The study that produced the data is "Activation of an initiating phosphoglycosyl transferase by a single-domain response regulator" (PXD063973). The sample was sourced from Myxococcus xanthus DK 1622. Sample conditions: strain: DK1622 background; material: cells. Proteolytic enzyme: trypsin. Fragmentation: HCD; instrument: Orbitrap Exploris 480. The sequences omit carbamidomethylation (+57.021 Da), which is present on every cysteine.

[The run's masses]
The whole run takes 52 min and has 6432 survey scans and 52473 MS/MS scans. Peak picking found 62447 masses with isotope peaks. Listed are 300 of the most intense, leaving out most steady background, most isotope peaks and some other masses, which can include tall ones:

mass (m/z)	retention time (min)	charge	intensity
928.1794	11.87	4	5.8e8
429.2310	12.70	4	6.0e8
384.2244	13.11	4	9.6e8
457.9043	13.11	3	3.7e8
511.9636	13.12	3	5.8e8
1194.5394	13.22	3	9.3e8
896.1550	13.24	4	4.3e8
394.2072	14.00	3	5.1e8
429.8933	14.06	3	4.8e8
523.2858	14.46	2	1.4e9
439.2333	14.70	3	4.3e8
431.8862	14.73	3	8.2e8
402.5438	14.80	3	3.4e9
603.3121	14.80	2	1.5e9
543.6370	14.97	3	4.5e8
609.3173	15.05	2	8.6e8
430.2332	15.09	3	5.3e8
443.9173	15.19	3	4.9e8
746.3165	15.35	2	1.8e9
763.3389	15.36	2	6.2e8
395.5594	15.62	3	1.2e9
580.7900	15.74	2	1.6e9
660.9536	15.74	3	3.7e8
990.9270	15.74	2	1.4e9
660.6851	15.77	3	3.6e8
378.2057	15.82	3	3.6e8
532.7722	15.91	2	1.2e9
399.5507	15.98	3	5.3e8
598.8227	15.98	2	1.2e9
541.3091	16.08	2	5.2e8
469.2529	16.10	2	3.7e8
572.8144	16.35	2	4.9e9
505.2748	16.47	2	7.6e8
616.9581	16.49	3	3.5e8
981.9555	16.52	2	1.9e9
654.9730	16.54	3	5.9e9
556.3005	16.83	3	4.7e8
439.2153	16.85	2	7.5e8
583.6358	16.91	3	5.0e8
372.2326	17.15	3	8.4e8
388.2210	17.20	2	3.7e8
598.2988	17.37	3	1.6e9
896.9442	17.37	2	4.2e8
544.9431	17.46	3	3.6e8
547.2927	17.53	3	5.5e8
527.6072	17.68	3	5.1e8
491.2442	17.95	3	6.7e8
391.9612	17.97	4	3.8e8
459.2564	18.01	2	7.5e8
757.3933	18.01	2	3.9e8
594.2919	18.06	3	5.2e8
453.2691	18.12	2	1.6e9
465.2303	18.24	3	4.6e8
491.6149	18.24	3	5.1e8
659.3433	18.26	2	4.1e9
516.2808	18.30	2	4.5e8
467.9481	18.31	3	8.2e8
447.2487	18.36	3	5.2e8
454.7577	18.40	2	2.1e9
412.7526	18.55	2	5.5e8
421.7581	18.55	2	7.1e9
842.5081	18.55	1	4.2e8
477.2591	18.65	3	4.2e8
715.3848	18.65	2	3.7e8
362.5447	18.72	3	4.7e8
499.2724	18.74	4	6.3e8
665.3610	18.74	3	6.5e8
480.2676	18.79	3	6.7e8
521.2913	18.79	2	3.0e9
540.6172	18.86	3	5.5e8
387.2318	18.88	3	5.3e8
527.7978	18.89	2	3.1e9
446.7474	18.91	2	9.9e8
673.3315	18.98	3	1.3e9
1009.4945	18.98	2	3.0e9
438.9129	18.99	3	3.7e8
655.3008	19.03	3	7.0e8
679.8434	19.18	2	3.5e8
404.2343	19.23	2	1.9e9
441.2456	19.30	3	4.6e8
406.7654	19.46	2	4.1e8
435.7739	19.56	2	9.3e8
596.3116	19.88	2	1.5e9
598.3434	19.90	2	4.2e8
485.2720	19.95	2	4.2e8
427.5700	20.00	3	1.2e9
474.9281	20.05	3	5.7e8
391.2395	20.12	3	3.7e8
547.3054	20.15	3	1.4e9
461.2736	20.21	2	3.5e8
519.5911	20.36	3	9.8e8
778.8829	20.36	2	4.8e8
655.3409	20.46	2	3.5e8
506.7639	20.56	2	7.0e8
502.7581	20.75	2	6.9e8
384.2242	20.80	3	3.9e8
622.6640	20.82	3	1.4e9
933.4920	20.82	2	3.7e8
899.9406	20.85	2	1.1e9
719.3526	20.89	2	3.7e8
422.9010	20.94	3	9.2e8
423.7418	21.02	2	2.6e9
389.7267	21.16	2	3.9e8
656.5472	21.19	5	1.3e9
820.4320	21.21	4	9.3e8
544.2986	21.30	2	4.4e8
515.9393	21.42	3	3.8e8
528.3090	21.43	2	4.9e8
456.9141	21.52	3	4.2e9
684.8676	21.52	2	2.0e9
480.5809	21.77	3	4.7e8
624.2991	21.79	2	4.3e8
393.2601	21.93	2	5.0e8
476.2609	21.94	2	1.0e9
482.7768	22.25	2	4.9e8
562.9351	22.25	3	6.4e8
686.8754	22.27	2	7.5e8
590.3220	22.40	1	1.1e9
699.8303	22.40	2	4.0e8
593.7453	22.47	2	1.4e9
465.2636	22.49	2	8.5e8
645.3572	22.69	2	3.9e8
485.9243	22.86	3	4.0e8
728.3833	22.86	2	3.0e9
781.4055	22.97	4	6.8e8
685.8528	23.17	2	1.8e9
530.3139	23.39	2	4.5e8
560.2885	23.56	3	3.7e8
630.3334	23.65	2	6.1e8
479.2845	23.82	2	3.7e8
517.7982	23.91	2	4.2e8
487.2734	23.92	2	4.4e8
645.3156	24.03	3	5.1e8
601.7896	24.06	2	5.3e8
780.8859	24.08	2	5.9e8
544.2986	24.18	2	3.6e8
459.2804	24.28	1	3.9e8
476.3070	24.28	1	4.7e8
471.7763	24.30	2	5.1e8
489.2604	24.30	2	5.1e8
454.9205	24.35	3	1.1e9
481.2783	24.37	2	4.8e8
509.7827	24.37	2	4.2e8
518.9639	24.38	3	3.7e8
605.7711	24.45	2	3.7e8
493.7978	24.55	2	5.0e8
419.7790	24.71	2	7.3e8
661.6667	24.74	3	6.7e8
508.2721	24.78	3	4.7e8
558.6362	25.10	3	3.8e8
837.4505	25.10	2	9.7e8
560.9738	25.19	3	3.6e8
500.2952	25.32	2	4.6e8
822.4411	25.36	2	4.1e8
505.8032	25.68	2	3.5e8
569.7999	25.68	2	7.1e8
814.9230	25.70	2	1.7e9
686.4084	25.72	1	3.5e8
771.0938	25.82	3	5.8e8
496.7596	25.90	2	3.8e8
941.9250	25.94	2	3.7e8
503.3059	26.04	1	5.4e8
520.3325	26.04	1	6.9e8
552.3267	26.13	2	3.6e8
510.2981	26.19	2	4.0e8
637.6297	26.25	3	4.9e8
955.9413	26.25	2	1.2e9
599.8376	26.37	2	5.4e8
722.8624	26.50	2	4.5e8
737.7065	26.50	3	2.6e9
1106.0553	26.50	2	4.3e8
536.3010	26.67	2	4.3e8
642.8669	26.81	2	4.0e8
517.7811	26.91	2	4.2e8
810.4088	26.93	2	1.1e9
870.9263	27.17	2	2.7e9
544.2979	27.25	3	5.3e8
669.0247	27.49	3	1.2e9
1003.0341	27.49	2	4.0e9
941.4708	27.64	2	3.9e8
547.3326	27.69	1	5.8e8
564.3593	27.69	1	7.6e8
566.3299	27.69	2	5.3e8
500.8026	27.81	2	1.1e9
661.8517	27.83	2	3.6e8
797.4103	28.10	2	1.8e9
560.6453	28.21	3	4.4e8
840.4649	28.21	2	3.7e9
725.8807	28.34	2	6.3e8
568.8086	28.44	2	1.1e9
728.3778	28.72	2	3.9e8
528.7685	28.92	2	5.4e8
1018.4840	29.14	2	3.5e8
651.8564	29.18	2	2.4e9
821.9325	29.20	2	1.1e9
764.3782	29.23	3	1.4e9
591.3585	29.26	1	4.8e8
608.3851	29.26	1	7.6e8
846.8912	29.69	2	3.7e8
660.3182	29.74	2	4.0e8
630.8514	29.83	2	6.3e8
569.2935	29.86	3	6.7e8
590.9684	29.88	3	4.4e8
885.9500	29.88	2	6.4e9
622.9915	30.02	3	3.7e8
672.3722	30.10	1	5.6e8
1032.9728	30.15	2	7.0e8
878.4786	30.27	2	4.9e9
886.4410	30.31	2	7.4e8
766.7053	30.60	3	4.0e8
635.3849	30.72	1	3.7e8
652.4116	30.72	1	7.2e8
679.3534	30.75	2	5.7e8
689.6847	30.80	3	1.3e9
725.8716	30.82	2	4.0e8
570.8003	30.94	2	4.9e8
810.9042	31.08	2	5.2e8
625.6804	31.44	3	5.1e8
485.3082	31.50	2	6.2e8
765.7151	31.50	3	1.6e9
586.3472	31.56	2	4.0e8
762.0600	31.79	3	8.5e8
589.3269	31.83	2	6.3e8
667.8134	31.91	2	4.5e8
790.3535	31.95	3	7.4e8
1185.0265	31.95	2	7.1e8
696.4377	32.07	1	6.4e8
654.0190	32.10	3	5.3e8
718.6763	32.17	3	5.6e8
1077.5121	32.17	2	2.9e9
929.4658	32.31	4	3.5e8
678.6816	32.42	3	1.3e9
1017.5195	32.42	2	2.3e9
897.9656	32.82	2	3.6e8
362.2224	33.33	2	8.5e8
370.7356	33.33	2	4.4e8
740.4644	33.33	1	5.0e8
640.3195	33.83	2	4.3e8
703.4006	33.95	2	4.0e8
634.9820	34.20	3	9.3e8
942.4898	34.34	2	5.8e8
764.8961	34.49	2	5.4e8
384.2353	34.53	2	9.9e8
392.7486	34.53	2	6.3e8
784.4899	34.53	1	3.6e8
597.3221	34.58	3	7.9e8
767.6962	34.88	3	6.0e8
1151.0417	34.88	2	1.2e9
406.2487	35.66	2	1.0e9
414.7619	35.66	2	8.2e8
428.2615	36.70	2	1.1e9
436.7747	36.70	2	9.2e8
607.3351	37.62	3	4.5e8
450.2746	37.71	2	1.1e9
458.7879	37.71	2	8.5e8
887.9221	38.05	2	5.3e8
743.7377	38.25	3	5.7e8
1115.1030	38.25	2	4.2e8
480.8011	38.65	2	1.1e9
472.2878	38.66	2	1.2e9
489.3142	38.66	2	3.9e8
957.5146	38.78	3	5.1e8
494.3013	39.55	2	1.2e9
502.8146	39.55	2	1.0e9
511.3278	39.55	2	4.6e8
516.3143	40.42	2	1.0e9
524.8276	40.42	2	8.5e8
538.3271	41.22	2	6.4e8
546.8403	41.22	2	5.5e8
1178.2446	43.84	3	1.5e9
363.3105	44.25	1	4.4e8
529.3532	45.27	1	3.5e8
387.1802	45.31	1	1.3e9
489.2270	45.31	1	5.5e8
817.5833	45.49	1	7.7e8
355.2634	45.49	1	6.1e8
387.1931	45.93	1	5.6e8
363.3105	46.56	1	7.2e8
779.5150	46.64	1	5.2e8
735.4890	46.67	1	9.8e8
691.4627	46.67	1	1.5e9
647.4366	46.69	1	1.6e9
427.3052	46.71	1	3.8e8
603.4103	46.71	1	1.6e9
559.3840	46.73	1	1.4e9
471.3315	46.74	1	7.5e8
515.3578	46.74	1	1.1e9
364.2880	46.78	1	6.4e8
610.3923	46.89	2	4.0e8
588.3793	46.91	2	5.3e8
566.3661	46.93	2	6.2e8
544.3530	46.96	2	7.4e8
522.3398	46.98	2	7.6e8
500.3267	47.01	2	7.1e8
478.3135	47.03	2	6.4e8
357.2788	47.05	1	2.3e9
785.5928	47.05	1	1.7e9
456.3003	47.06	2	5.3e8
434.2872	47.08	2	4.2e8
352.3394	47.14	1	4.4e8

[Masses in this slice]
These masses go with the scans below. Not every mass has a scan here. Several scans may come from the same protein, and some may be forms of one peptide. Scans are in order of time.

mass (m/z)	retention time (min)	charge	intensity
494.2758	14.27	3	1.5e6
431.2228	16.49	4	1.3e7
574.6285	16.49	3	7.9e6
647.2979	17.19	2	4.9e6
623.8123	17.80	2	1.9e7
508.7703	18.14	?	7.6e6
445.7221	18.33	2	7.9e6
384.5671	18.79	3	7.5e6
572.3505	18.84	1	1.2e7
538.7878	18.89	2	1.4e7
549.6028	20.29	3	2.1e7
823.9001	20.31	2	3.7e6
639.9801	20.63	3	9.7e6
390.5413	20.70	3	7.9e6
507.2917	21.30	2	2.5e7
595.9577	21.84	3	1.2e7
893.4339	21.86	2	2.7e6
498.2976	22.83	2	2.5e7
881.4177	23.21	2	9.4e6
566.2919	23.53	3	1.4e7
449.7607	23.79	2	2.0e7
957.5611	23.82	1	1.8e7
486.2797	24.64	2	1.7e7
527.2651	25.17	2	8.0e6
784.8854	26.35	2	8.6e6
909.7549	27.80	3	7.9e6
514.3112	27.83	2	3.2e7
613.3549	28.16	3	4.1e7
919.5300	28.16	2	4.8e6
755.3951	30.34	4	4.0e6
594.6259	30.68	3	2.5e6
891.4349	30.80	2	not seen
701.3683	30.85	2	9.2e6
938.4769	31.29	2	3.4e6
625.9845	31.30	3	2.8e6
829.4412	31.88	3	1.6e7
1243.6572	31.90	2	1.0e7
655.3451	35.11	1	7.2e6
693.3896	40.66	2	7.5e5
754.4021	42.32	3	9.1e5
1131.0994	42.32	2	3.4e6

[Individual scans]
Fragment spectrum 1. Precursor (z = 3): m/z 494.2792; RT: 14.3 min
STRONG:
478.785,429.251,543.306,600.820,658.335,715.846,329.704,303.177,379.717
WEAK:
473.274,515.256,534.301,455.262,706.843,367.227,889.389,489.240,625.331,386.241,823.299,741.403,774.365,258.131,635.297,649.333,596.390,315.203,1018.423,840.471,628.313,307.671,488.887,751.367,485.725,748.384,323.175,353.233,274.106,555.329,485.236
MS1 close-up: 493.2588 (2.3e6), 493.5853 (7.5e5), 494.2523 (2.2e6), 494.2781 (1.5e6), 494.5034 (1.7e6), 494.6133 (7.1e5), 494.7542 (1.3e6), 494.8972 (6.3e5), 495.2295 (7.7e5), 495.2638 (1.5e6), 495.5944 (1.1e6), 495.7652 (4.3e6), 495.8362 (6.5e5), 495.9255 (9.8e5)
Matched peaks: b6^2 367.227; y7 635.297; b5 596.390; y8 748.384
Call: RLVQVHLSSEAGGK - 60%
Further peaks fit a co-eluting peptide: KVSASADDDEVVLRGEQR (4+, m/z 494.25): y2 303.177; b3 315.203; b4 386.241; b5 473.274; y4 489.240; b8 774.365; b9 889.389

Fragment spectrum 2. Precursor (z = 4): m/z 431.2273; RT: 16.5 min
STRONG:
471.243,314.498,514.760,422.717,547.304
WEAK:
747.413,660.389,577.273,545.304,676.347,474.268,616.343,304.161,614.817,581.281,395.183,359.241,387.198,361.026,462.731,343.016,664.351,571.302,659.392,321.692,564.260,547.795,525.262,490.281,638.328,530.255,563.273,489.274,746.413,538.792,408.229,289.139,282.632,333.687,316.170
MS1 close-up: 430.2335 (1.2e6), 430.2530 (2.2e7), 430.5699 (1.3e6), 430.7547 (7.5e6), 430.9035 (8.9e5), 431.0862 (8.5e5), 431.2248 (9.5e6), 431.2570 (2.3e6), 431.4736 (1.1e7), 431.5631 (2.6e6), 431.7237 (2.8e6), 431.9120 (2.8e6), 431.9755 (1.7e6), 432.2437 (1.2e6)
Matched peaks: y8^2 471.243; y8^3 314.498; y9^2 514.760; y7^2 422.717; y2 304.161; y11^2 614.817; b5 581.281; b3 395.183; y6^2 387.198; y8-NH3^2 462.731; y12^2 664.351; y10^2 571.302; int(PASRPE) 638.328; y4 530.255; b5-H2O 563.273
Call: WAHVSISPASRPEER - 90%

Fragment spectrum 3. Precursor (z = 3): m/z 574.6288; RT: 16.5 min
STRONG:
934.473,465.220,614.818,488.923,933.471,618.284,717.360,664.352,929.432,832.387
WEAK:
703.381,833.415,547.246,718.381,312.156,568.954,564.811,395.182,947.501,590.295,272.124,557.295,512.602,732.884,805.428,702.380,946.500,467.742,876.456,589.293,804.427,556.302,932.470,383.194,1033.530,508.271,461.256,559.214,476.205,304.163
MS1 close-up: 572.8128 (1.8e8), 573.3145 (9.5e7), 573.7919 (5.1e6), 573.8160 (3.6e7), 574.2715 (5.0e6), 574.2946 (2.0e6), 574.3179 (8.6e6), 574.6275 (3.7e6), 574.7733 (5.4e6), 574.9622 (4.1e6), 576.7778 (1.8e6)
Same neutral mass as scan 2, in a different charge state and at about the same time. Shared peaks include that scan's b3, y2, y11^2 and y12^2.
Matched peaks: y11^2 614.818; y13^3 488.923; y12^2 664.352; precursor-NH3^3 568.954; b3 395.182; y14^3 512.602; y13^2 732.884; y2 304.163
Call: WAHVSISPASRPEER - 90%

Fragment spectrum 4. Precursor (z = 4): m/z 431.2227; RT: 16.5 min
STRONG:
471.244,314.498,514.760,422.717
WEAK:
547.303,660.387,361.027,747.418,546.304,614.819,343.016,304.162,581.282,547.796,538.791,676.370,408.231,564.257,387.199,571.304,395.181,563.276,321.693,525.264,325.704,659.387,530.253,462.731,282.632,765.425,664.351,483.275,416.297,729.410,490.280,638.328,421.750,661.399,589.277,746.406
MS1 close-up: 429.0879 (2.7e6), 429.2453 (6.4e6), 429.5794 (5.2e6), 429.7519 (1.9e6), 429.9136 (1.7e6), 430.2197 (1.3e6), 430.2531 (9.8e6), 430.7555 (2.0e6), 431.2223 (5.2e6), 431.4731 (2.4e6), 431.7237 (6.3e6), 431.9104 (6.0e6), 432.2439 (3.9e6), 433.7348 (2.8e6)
Same neutral mass as scan 3, at another charge and at about the same time. Shared peaks include that scan's b3, y2, y11^2 and y12^2.
Matched peaks: y8^2 471.244; y8^3 314.498; y9^2 514.760; y7^2 422.717; y11^2 614.819; y2 304.162; b5 581.282; y6^2 387.199; y10^2 571.304; b3 395.181; b5-H2O 563.276; y4 530.253; y8-NH3^2 462.731; y12^2 664.351; int(PASRPE) 638.328
Call: WAHVSISPASRPEER - 99%

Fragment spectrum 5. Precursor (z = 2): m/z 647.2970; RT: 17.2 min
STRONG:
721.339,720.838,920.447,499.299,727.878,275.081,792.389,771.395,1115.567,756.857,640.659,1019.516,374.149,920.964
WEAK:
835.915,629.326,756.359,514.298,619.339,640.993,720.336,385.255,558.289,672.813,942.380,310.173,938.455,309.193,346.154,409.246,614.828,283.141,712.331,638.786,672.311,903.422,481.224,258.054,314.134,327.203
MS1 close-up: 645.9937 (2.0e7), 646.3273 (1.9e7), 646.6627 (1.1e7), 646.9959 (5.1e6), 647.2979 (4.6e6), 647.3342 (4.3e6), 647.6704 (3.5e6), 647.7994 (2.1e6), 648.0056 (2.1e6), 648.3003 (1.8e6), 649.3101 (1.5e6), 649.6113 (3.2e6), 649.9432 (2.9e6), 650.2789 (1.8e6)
Matched peaks: y7 920.447; b2 275.081; y6 792.389; y8 1019.516; b3 374.149; y5 629.326; y4 514.298; y3 385.255; a3 346.154; precursor-NH3^2 638.786; y7-NH3 903.422; b2-NH3 258.054
Call: CNVQYDEPLR - 99%

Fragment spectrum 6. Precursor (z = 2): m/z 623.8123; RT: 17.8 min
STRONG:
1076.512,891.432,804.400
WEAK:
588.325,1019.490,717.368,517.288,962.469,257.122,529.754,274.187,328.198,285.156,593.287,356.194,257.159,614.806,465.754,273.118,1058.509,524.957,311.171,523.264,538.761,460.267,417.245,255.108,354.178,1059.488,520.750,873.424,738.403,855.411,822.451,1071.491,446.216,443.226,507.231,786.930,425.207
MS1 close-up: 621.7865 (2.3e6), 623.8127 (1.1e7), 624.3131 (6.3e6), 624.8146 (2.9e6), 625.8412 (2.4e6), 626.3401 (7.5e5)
Matched peaks: y11 1076.512; y8 891.432; y7 804.400; y5 588.325; y10 1019.490; y6 717.368; y4 517.288; y9 962.469; y11-H2O^2 529.754; y2 274.187; a5 328.198; b4 285.156; b5 356.194; y2-NH3 257.159; precursor-H2O^2 614.806; int(GGAS) 273.118; y11-H2O 1058.509; y11^2 538.761; y3 460.267; y11-NH3 1059.488; y8-H2O 873.424; y8^2 446.216; b6 443.226
Call: AVGGASSEAGWVR - 99%

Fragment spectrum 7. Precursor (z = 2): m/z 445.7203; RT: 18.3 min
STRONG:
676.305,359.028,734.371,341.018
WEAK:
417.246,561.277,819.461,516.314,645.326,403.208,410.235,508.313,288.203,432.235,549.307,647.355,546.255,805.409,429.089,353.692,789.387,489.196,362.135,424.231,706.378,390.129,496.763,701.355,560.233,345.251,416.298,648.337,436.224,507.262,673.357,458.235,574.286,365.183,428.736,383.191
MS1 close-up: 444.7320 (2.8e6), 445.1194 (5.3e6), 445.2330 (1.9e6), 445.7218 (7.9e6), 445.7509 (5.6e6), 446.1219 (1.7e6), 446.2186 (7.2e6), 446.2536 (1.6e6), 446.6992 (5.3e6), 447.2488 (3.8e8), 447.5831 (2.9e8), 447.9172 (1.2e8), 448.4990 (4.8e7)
Matched peaks: y5 676.305; y4 561.277; y3 432.235; y6 789.387
Call: TLDEAWR - 85%

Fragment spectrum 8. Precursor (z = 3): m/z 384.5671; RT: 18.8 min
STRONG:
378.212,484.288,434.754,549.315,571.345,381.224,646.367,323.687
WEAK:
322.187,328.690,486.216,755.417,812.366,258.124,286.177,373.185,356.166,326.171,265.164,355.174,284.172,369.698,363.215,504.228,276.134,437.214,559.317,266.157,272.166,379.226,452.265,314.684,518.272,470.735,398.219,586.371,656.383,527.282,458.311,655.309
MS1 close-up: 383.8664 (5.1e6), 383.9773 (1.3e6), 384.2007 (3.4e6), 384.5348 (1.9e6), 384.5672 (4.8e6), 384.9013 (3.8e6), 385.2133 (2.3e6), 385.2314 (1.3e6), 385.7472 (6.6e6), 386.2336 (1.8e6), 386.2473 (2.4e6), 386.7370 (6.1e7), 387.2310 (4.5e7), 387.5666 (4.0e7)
Matched peaks: y6^2 378.212; y8^2 484.288; y7^2 434.754; y6 755.417; y4^2 265.164; y6-NH3^2 369.698
Call: ALVLPETPRR - 90%

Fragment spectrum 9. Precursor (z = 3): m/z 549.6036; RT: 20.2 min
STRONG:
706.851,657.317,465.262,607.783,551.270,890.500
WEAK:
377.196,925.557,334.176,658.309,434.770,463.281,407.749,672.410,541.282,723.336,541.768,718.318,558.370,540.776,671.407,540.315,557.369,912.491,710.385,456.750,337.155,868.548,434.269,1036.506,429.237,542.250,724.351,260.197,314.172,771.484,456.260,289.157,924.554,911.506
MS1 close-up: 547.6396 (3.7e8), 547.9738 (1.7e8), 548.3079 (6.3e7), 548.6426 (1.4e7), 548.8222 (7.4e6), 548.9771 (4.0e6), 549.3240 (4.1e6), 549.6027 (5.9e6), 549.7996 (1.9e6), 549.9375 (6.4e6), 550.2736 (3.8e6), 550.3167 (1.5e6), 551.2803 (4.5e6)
Matched peaks: y12^2 706.851; y11^2 657.317; y10^2 607.783; y3 377.196; b3 334.176; y6 718.318; int(VVD) 314.172
Call: SFVVDPQRPEDMAR - 90%

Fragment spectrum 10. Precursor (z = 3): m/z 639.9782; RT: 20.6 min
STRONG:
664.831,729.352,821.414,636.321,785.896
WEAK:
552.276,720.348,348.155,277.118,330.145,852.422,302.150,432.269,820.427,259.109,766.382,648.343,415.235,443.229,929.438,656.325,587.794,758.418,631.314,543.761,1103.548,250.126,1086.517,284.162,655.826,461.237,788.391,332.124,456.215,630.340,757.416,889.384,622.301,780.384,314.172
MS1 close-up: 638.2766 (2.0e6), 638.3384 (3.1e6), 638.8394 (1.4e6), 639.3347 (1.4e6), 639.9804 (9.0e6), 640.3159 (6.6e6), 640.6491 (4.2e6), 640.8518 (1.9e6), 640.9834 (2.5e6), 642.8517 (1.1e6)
Matched peaks: y13^2 664.831; y14^2 729.352; y16^2 821.414; y12^2 636.321; y15^2 785.896; y10^2 552.276; y14-H2O^2 720.348; b3 348.155; b2 277.118; b3-H2O 330.145; y3 432.269; b2-H2O 259.109; y5 648.343; b4-H2O 443.229; y11^2 587.794; y5-NH3 631.314; y10-NH3^2 543.761; y10 1103.548; y10-NH3 1086.517; y13-H2O^2 655.826; b4 461.237; int(ALE) 314.172
Call: EFALEGPAPAATDTDTRR - 90%

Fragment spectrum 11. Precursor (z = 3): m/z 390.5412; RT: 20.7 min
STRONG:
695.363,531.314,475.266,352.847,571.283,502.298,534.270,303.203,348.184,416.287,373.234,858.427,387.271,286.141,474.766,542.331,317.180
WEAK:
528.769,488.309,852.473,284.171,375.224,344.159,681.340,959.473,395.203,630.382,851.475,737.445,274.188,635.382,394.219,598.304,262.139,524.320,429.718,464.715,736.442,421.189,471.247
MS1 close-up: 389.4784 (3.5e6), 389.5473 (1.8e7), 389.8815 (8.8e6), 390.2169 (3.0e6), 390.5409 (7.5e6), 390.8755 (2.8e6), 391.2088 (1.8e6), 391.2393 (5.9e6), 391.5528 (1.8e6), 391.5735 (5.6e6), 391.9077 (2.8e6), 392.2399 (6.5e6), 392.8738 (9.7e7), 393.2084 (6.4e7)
Matched peaks: y5 695.363; y8^3 352.847; y5^2 348.184; y6 858.427; y8^2 528.769; y2 284.171; y7 959.473; y3-NH3 395.203; y3-H2O 394.219; y4 598.304; y6^2 429.718
Call: LPTYPWQHK - 99%

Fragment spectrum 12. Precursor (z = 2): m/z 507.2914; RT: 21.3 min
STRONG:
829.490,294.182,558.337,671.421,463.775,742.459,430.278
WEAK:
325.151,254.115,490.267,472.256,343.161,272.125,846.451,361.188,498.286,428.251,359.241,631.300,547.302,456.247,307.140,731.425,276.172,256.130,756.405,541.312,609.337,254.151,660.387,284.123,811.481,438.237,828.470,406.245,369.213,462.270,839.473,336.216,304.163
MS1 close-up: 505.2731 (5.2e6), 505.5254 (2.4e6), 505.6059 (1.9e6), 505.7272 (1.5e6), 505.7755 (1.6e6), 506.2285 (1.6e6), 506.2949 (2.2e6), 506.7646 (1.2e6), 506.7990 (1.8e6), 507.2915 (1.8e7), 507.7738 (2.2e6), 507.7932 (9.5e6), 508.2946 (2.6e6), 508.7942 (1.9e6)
Matched peaks: y8 829.490; y5 558.337; y6 671.421; y9^2 463.775; y7 742.459; y4 430.278; b4-H2O 325.151; b3-H2O 254.115; b4 343.161; b3 272.125; precursor-H2O^2 498.286; a5 428.251; y3 359.241; b5 456.247; int(PSA) 256.130; y5-NH3 541.312; y8-H2O 811.481; b5-H2O 438.237; y8-H2O^2 406.245; int(PSAL) 369.213; y6^2 336.216
Call: SPSALQALAR - 99%
Further peaks fit a co-eluting peptide: APDALMLQR (2+, m/z 507.77): b3 284.123; y4 547.302; y5 660.387; y6 731.425; y7 846.451

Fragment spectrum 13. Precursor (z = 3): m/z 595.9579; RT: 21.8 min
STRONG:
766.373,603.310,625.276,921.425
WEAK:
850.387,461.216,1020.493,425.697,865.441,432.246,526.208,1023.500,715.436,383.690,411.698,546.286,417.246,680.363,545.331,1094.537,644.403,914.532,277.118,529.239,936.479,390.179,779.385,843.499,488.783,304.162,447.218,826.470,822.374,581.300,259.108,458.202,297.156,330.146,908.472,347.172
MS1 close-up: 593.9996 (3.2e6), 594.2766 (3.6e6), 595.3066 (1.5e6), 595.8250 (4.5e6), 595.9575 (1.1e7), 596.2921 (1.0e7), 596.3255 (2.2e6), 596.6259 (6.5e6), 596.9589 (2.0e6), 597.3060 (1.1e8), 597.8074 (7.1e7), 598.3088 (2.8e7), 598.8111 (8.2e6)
Matched peaks: y6 766.373; y5 603.310; b5 625.276; b9 921.425; b8 850.387; b9^2 461.216; b10 1020.493; b8^2 425.697; y7 865.441; b4 526.208; y6^2 383.690; y4 546.286; y3 417.246; y8 936.479; b7^2 390.179; y2 304.162; y11^2 581.300; int(PGAA) 297.156
Call: CVEHVPGAAVYGELER - 99%

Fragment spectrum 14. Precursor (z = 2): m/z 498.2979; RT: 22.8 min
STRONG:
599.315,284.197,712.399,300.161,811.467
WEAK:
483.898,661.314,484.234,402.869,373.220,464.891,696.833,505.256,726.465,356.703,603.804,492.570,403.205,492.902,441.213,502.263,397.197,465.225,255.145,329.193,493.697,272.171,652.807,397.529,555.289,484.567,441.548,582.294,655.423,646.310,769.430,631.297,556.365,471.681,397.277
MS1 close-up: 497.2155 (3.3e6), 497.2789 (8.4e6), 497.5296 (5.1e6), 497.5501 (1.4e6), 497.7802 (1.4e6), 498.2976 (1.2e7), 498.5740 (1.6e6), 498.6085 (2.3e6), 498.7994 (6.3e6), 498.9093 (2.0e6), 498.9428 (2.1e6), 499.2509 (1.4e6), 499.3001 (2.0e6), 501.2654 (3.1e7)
Relative to scan 8, the neutral mass is about 156.10 Da lighter. Moved by the same mass, divided by the ion's charge: that scan's y6 to 599.315 (y5 here), y6^2 to 300.161 (y5^2 here), y7^2 to 356.703 (y6^2 here).
Matched peaks: y5 599.315; b3 284.197; y6 712.399; y5^2 300.161; y7 811.467; y3 373.220; y6^2 356.703; y4 502.263; y2-NH3 255.145; y2 272.171; y5-NH3 582.294; b4 397.277
Call: ALVLPETPR - 99%

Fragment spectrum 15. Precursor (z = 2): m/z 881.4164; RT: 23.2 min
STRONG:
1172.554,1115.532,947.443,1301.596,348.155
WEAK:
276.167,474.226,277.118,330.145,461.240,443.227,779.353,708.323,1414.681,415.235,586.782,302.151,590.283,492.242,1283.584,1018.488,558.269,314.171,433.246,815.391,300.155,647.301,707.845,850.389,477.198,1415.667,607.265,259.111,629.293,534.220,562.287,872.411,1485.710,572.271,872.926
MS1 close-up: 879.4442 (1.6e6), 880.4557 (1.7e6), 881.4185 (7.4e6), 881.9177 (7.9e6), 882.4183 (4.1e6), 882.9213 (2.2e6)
Relative to scan 10, this peptide measures about 156.09 Da lighter. The peaks in common include that scan's b2, b3 and b4. Shifted by that mass, divided by the ion's charge: that scan's y3 to 276.167 (y2 here), y5 to 492.242 (y4 here), y10 to 947.443 (y9 here), y10^2 to 474.226 (y9^2 here), y12^2 to 558.269 (y11^2 here).
Matched peaks: y12 1172.554; y11 1115.532; y9 947.443; y13 1301.596; b3 348.155; y2 276.167; y9^2 474.226; b2 277.118; b3-H2O 330.145; b4 461.240; b4-H2O 443.227; y7 779.353; y6 708.323; y14 1414.681; y12^2 586.782; b5 590.283; y4 492.242; y13-H2O 1283.584; y10 1018.488; y11^2 558.269; int(ALE) 314.171; a4 433.246; b8 815.391; int(LEG) 300.155; b6 647.301; y14^2 707.845; y8 850.389; y5 607.265; b2-H2O 259.111; b6-H2O 629.293; a5 562.287; precursor-H2O^2 872.411; y15 1485.710; b5-H2O 572.271
Call: EFALEGPAPAATDTDTR - 99%

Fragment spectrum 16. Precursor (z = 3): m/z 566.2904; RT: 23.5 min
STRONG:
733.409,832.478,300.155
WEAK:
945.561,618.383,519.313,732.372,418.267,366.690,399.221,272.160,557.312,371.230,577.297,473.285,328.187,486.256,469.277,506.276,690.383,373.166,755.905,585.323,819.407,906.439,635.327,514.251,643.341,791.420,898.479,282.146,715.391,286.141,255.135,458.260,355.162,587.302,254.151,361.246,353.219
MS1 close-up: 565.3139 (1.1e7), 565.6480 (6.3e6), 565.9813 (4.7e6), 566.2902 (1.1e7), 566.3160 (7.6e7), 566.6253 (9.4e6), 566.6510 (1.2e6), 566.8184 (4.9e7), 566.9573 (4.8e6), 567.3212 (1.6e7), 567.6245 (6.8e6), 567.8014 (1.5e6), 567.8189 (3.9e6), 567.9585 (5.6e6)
Matched peaks: y6 732.372; y6^2 366.690; b5 577.297; y4 506.276; b6 690.383; y7 819.407; y8 906.439; y5 635.327; b7 791.420; b11-H2O^2 587.302
Call: KYADVLTSSPEMSLR - 90%
Further peaks fit a co-eluting peptide: GELVDVTGITK (2+, m/z 566.32): b3 300.155; y3 361.246; b4 399.221; y4 418.267; b5 514.251; y5 519.313; y6 618.383; y7 733.409; y8 832.478; y9 945.561

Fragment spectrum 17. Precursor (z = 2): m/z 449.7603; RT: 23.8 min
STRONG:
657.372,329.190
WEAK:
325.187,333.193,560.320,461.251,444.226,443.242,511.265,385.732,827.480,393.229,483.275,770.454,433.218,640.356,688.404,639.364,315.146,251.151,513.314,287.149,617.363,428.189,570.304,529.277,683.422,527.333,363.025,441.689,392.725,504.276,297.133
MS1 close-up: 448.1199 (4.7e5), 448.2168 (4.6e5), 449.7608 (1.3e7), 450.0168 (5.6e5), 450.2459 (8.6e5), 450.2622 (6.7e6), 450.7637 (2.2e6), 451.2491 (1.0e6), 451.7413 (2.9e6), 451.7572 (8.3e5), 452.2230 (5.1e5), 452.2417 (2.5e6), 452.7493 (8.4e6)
Matched peaks: y5 657.372; y5^2 329.190; int(PVQ) 325.187; y2 333.193; y4 560.320; y3 461.251; y3-NH3 444.226; y3-H2O 443.242; int(PVQW) 511.265; y6^2 385.732; y7 827.480; y6 770.454; int(QW) 315.146; int(QW-CO) 287.149
Call: AGLPVQWK - 99%

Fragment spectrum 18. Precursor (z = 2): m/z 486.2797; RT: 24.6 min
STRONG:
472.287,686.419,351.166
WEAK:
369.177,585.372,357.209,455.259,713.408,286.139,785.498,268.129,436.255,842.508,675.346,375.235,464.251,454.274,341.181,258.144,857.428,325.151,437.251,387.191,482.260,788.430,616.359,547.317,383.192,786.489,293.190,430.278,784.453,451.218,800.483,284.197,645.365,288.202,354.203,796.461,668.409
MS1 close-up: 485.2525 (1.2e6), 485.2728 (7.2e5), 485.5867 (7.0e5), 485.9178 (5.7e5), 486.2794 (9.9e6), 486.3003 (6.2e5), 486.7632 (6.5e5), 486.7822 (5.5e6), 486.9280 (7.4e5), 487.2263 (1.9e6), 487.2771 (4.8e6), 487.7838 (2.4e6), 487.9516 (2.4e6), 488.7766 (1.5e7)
Matched peaks: y4 472.287; y6 686.419; b4-H2O 369.177; y5 585.372; y4-NH3 455.259; b3 286.139; y7 785.498; b3-H2O 268.129; y8 842.508; y3 375.235; y4-H2O 454.274; a3 258.144; b4 387.191; b5-H2O 482.260; y5^2 293.190; y2 288.202; y6-H2O 668.409
Call: EGVTLPSLR - 99%

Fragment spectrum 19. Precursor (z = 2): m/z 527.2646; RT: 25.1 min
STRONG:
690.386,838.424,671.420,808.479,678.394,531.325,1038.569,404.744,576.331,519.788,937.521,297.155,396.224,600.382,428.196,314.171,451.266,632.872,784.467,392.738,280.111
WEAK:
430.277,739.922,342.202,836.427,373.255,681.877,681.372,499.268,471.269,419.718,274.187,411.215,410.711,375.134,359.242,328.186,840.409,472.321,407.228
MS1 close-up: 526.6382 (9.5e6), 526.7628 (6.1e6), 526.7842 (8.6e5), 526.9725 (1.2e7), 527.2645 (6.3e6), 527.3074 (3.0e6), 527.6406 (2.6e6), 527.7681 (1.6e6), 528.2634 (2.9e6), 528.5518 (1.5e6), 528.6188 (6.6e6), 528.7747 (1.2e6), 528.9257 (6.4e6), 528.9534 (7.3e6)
Matched peaks: y7 838.424; y6 678.394; y5 531.325; y4 430.277; y7^2 419.718; y7-H2O^2+i 411.215; y7-H2O^2 410.711; b3 375.134; y3 359.242
Call: DVCFTAALR as its M+1 isotope - 99%

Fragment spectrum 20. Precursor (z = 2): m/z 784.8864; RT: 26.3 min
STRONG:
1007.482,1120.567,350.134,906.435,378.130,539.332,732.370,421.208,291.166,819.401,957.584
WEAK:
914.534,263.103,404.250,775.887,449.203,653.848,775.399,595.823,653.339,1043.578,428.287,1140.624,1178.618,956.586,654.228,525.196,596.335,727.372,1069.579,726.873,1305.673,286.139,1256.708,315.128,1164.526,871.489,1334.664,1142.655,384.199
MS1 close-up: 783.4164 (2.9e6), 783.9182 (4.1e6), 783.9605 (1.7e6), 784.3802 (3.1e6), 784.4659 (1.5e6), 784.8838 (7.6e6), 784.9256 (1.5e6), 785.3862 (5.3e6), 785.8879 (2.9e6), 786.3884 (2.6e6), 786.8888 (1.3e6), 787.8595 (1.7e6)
Against scan 16, the neutral mass is about 128.09 Da lighter. Recurring here: that scan's y6, y7 and y8. Moved by the same mass: that scan's b5 to 449.203 (b4 here).
Matched peaks: y9 1007.482; y10 1120.567; b3 350.134; y8 906.435; y6 732.370; a4 421.208; y7 819.401; b4 449.203; int(ADV) 286.139; y12 1334.664
Call: YADVLTSSPEMSLR - 99%
Further peaks fit a co-eluting peptide: DFDFEKPGLDISGK (2+, m/z 784.38): b2 263.103; y3 291.166; b3 378.130; y4 404.250; b4 525.196; y9 914.534; y10 1043.578; b10 1164.526; y12 1305.673

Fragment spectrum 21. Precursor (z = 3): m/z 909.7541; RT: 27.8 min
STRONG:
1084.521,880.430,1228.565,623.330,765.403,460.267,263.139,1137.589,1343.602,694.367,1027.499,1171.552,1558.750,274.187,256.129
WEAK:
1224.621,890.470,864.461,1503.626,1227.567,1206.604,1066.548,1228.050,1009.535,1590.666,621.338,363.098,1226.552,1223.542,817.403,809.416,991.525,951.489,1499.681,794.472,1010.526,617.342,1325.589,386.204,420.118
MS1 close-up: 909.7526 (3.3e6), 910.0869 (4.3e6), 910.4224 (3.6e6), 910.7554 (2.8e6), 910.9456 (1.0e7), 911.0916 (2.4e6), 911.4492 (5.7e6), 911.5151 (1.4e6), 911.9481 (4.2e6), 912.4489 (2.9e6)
Matched peaks: y9 1084.521; y7 880.430; y11 1228.565; y4 623.330; y6 765.403; y3 460.267; b12 1137.589; y12 1343.602; y5 694.367; y8 1027.499; y10 1171.552; y2 274.187; b3-H2O 256.129; b13 1224.621; b9-H2O 890.470; y13 1503.626; y23^2 1227.567; b13-H2O 1206.604; b11 1066.548; b10 1009.535; y14 1590.666; b6 621.338; int(SCD) 363.098; b8 809.416; b10-H2O 991.525; b15 1499.681; y12-H2O 1325.589; int(SCDG) 420.118
Call: SSVPIHSTVTGASCDGSGFDAAYWVR - 99%

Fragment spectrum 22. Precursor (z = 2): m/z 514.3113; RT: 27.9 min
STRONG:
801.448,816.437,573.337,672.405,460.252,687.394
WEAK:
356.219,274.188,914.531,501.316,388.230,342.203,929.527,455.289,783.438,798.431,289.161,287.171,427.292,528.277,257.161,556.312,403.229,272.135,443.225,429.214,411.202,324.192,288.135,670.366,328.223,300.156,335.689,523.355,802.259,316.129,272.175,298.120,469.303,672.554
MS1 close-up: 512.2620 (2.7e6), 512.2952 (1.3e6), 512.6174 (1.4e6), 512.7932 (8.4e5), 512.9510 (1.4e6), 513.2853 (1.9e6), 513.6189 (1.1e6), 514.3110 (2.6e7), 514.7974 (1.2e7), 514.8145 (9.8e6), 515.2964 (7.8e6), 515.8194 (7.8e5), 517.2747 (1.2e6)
Matched peaks: y7 801.448; y5 573.337; y6 672.405; y4 460.252; b3 356.219; y2 274.188; y8 914.531; b4 455.289; y7-H2O 783.438; y5^2 287.171; a4 427.292; y2-NH3 257.161; y5-NH3 556.312; y3 403.229; y4-NH3 443.225; a3 328.223; int(LGE) 300.156
Call: LLEVLGEVR - 99%
Further peaks fit a co-eluting peptide: VLEWIVNR (2+, m/z 514.80): y2 289.161; b3 342.203; y3 388.230; y4 501.316; y5 687.394; y6 816.437; y7 929.527

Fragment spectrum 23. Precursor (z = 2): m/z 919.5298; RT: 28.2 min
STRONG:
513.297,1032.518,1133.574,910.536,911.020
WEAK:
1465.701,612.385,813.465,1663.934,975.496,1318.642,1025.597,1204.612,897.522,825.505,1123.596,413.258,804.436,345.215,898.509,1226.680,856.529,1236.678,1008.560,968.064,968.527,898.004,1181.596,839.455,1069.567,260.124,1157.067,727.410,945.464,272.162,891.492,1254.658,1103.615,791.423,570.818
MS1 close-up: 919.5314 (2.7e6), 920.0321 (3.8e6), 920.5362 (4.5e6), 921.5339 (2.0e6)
Matched peaks: y10^2 513.297; precursor-H2O^2 910.536; precursor-NH3^2 911.020; y6 612.385; b8 813.465; b17 1663.934; y10 1025.597; y8 825.505; y11-NH3 1123.596; b12 1226.680; y12-NH3 1236.678; y10-NH3 1008.560; y14^2 727.410; b3 272.162; y11^2 570.818
Call: LGTLSLLDAEGRPVAVAR - 90%

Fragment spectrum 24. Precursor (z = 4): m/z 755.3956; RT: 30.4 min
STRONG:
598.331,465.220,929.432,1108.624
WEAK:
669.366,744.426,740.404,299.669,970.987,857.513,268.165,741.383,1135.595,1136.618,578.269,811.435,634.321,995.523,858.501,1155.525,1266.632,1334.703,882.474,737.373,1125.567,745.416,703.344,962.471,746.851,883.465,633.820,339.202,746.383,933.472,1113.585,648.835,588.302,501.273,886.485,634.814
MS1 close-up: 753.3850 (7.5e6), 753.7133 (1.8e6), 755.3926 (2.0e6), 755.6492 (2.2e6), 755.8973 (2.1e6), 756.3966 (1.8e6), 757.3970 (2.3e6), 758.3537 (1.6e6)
Matched peaks: y6 598.331; y7 669.366; y8 740.404; y6^2 299.669; b20^2 970.987; int(APV) 268.165; b16-NH3^2 741.383; y9 811.435; y10 882.474; b20-NH3^2 962.471; int(APVA) 339.202; y5 501.273; b14-H2O^2 634.814
Call: GAVSSFGISGTNAHVILEEAPVAAAAPAAPSR - 60%

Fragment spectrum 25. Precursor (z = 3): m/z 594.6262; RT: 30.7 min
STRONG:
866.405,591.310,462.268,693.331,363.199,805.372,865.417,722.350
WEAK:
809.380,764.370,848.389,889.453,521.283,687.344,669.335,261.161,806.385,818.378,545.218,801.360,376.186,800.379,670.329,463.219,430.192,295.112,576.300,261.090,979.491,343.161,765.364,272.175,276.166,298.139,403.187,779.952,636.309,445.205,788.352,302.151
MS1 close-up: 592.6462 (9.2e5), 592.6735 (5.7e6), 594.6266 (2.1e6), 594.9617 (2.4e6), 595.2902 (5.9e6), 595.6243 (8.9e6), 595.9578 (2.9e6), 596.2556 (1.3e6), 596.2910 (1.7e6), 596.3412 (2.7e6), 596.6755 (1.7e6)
Matched peaks: y6 693.331; y8 865.417; y7 764.370; y8-NH3 848.389; y4 521.283; b6 687.344; b6-H2O 669.335; b7 818.378; b7-NH3 801.360; b7-H2O 800.379; y5 636.309
Call: QNTPFVMVTAGDAFQR - 90%

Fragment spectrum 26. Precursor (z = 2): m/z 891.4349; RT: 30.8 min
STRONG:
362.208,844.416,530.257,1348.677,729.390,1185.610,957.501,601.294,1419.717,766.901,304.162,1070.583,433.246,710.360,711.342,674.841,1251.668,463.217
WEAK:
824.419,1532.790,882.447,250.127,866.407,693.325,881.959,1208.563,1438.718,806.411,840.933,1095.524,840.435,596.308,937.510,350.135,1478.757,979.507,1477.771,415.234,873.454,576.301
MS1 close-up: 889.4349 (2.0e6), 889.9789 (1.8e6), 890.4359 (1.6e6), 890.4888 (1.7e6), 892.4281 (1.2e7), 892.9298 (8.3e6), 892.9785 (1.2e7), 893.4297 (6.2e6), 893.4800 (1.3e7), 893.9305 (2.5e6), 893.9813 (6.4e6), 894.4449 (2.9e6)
Matched peaks: y13-NH3^2 711.342; precursor-H2O^2 882.447; y6 693.325; y13 1438.718; y10 1095.524
Call: QNTPFVMVTAGDAFQR - 60%
Further peaks fit a co-eluting peptide: IFDSLNDLGSMEVSTR (2+, m/z 892.42): b4 463.217; b5 576.301; y8 866.407; y11 1208.563

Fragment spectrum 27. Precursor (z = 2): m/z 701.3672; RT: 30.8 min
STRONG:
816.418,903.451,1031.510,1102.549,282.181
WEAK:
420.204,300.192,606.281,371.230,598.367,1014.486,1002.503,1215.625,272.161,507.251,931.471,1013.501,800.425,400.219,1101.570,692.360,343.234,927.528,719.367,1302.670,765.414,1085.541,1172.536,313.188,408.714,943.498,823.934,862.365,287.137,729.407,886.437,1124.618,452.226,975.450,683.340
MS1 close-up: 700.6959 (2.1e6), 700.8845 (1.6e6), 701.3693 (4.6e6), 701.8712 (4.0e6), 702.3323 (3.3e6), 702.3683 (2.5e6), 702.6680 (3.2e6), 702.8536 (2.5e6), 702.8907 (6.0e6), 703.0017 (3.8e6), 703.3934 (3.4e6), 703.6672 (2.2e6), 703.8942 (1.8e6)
Matched peaks: y7 816.418; y8 903.451; y9 1031.510; y10 1102.549; b3-H2O 282.181; y4 420.204; b3 300.192; y5 606.281; b4 371.230; y9-NH3 1014.486; y11 1215.625; int(SLA) 272.161; y9-H2O^2 507.251; y9-H2O 1013.501; int(SLAQ) 400.219; precursor-H2O^2 692.360; a4 343.234; y6 719.367; y12 1302.670; int(LAQ) 313.188; y7^2 408.714; int(AQS) 287.137; y8^2 452.226
Call: VSLAQSPLWGMGR - 99%
Further peaks fit a co-eluting peptide: SLVVAMSDPLNVR (2+, m/z 700.88): y5 598.367; y7 800.425; y8 931.471; y9 1002.503; y10 1101.570

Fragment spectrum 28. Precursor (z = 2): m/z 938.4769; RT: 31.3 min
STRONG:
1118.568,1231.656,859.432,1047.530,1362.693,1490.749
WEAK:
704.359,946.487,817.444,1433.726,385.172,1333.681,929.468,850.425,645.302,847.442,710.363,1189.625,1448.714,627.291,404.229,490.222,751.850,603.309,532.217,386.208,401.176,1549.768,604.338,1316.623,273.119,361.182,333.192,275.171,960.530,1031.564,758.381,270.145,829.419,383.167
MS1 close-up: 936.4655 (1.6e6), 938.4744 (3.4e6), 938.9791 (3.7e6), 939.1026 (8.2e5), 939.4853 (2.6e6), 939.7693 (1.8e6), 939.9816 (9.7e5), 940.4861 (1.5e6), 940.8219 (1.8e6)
Matched peaks: y10 1118.568; y11 1231.656; y9 1047.530; y12 1362.693; y14 1490.749; y6 704.359; y8 946.487; y7 817.444; y13 1433.726; precursor-H2O^2 929.468; b7 645.302; b7-H2O 627.291; y4 490.222; y5 603.309; b4 386.208; int(SGQ) 273.119; y3 361.182; b8 758.381; b9 829.419
Call: ISGQGAMLATELTLEDAR - 99%

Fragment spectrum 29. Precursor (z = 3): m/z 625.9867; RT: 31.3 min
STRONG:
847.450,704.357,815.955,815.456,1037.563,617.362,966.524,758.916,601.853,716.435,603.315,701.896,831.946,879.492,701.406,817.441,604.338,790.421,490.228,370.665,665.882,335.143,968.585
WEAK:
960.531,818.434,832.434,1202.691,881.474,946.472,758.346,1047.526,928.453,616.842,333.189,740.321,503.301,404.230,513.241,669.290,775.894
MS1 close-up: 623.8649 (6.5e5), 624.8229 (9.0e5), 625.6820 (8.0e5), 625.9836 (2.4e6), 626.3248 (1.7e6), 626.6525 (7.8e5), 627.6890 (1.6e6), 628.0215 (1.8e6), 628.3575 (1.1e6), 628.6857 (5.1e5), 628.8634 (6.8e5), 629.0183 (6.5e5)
Same neutral mass as scan 28, in a different charge state and at about the same time. Shared peaks include that scan's y4, y5, y6, y7, y8 and y9.
Matched peaks: y6 704.357; y5 603.315; y7 817.441; y4 490.228; y8 946.472; y9 1047.526
Call: ISGQGAMLATELTLEDAR - 90%

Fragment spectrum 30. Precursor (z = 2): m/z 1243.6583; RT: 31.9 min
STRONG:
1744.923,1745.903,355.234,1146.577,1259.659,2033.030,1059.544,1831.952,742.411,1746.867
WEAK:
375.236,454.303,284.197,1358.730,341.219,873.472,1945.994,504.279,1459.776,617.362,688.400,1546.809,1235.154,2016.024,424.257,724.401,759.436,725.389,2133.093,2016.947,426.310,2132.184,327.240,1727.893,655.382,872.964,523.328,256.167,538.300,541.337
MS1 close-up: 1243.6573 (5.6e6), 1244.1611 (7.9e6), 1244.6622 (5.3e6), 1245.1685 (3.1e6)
Matched peaks: y17 1744.923; b4 355.234; y11 1146.577; y12 1259.659; y20 2033.030; y10 1059.544; y18 1831.952; b8 742.411; y3 375.236; b5 454.303; b3 284.197; y13 1358.730; y8 873.472; y19 1945.994; y4 504.279; y14 1459.776; y5 617.362; y6 688.400; y15 1546.809; precursor-NH3^2 1235.154; b8-H2O 724.401; y7 759.436; b8-NH3 725.389; a5 426.310; a4 327.240; b18 1727.893; b7 655.382; y17^2 872.964; b6-H2O 523.328; int(AIA) 256.167; b6 541.337
Call: VAIAVSNSPTSTVLSGENAALESIR - 99%

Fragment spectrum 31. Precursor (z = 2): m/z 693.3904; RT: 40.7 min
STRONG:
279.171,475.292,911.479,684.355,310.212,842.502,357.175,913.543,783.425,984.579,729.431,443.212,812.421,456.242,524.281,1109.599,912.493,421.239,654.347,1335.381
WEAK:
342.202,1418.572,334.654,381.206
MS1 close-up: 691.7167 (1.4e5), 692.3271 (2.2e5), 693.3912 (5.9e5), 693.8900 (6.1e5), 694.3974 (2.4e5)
Matched peaks: y2 279.171; y4 475.292; b8 911.479; b6 684.355; int(PVL) 310.212; b3 357.175; b7 783.425; int(DIDV) 443.212
Call: LQDIDVVQPVLF - 85%

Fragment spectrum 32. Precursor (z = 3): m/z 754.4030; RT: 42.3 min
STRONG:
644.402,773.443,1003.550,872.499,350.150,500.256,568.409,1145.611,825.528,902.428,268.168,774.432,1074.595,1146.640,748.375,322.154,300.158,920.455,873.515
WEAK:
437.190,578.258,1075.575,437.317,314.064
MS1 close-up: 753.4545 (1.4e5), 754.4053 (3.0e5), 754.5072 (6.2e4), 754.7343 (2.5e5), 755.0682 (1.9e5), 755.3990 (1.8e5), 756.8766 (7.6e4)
Matched peaks: y6 644.402; y7 773.443; y9 1003.550; y8 872.499; b2 350.150; y11 1145.611; b8-H2O 902.428; int(PVA) 268.168; y10 1074.595; b6 748.375; a2 322.154; int(LDA) 300.158; b8 920.455; b4 578.258
Call: YWLDAVATPVAAMVEPVTSLK - 99%

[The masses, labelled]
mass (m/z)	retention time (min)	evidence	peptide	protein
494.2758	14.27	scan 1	RLVQVHLSSEAGGK (uncertain)	Polyketide synthase type I (Q1D3S6), if the peptide is right
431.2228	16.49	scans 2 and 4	WAHVSISPASRPEER	Polyketide synthase type I (Q1D3S6)
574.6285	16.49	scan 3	WAHVSISPASRPEER	Polyketide synthase type I (Q1D3S6)
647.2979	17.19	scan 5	CNVQYDEPLR	Polyketide synthase type I (Q1D3S6)
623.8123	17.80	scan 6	AVGGASSEAGWVR	Polyketide synthase type I (Q1D3S6)
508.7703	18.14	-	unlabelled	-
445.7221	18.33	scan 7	TLDEAWR	Polyketide synthase type I (Q1D3S6)
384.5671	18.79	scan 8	ALVLPETPRR	Polyketide synthase type I (Q1D3S6)
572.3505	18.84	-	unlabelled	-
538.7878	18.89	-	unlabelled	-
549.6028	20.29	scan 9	SFVVDPQRPEDMAR	Polyketide synthase type I (Q1D3S6)
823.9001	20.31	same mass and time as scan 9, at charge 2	SFVVDPQRPEDMAR	Polyketide synthase type I (Q1D3S6)
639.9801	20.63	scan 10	EFALEGPAPAATDTDTRR	Polyketide synthase type I (Q1D3S6)
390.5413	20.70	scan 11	LPTYPWQHK	Polyketide synthase type I (Q1D3S6)
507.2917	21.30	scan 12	SPSALQALAR	Polyketide synthase type I (Q1D3S6)
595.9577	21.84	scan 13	CVEHVPGAAVYGELER	Polyketide synthase type I (Q1D3S6)
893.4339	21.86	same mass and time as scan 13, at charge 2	CVEHVPGAAVYGELER	Polyketide synthase type I (Q1D3S6)
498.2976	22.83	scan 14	ALVLPETPR	Polyketide synthase type I (Q1D3S6)
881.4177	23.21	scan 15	EFALEGPAPAATDTDTR	Polyketide synthase type I (Q1D3S6)
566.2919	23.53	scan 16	KYADVLTSSPEMSLR	Polyketide synthase type I (Q1D3S6)
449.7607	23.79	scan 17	AGLPVQWK	Polyketide synthase type I (Q1D3S6)
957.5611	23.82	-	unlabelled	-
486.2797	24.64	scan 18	EGVTLPSLR	Polyketide synthase type I (Q1D3S6)
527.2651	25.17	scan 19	DVCFTAALR as its M+1 isotope	Polyketide synthase type I (Q1D3S6)
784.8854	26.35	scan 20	YADVLTSSPEMSLR	Polyketide synthase type I (Q1D3S6)
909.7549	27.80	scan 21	SSVPIHSTVTGASCDGSGFDAAYWVR	Polyketide synthase type I (Q1D3S6)
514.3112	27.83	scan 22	LLEVLGEVR	Polyketide synthase type I (Q1D3S6)
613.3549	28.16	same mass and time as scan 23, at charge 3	LGTLSLLDAEGRPVAVAR	Polyketide synthase type I (Q1D3S6)
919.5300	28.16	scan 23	LGTLSLLDAEGRPVAVAR	Polyketide synthase type I (Q1D3S6)
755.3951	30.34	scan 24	GAVSSFGISGTNAHVILEEAPVAAAAPAAPSR (uncertain)	Polyketide synthase type I (Q1D3S6), if the peptide is right
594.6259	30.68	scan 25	QNTPFVMVTAGDAFQR	Polyketide synthase type I (Q1D3S6)
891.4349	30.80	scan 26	QNTPFVMVTAGDAFQR (uncertain)	Polyketide synthase type I (Q1D3S6), if the peptide is right
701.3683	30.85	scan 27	VSLAQSPLWGMGR	Polyketide synthase type I (Q1D3S6)
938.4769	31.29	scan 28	ISGQGAMLATELTLEDAR	Polyketide synthase type I (Q1D3S6)
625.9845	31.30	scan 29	ISGQGAMLATELTLEDAR	Polyketide synthase type I (Q1D3S6)
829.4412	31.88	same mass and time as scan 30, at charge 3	VAIAVSNSPTSTVLSGENAALESIR	Polyketide synthase type I (Q1D3S6)
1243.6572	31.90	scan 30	VAIAVSNSPTSTVLSGENAALESIR	Polyketide synthase type I (Q1D3S6)
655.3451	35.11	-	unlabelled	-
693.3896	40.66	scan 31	LQDIDVVQPVLF	Polyketide synthase type I (Q1D3S6)
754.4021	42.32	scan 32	YWLDAVATPVAAMVEPVTSLK	Polyketide synthase type I (Q1D3S6)
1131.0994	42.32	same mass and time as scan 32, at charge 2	YWLDAVATPVAAMVEPVTSLK	Polyketide synthase type I (Q1D3S6)

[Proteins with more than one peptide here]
- Scans 2, 3, 4, 5, 6, 7, 8, 9, 10, 11, 12, 13, 14, 15, 16, 17, 18, 19, 20, 21, 22, 23, 25, 27, 28, 29, 30, 31 and 32: 26 peptides of Polyketide synthase type I (MXAN_4529, Q1D3S6). These scans cover residues 485-518, 542-559, 618-629, 685-702, 712-736, 779-804, 850-858, 877-884, 896-904, 906-926, 996-1005, 1027-1039, 1065-1097, 1166-1198, 1210-1218, 1263-1278, 1283-1296 and 1368-1380 of its 1862 residues. Scans 1, 24 and 26 may belong here too.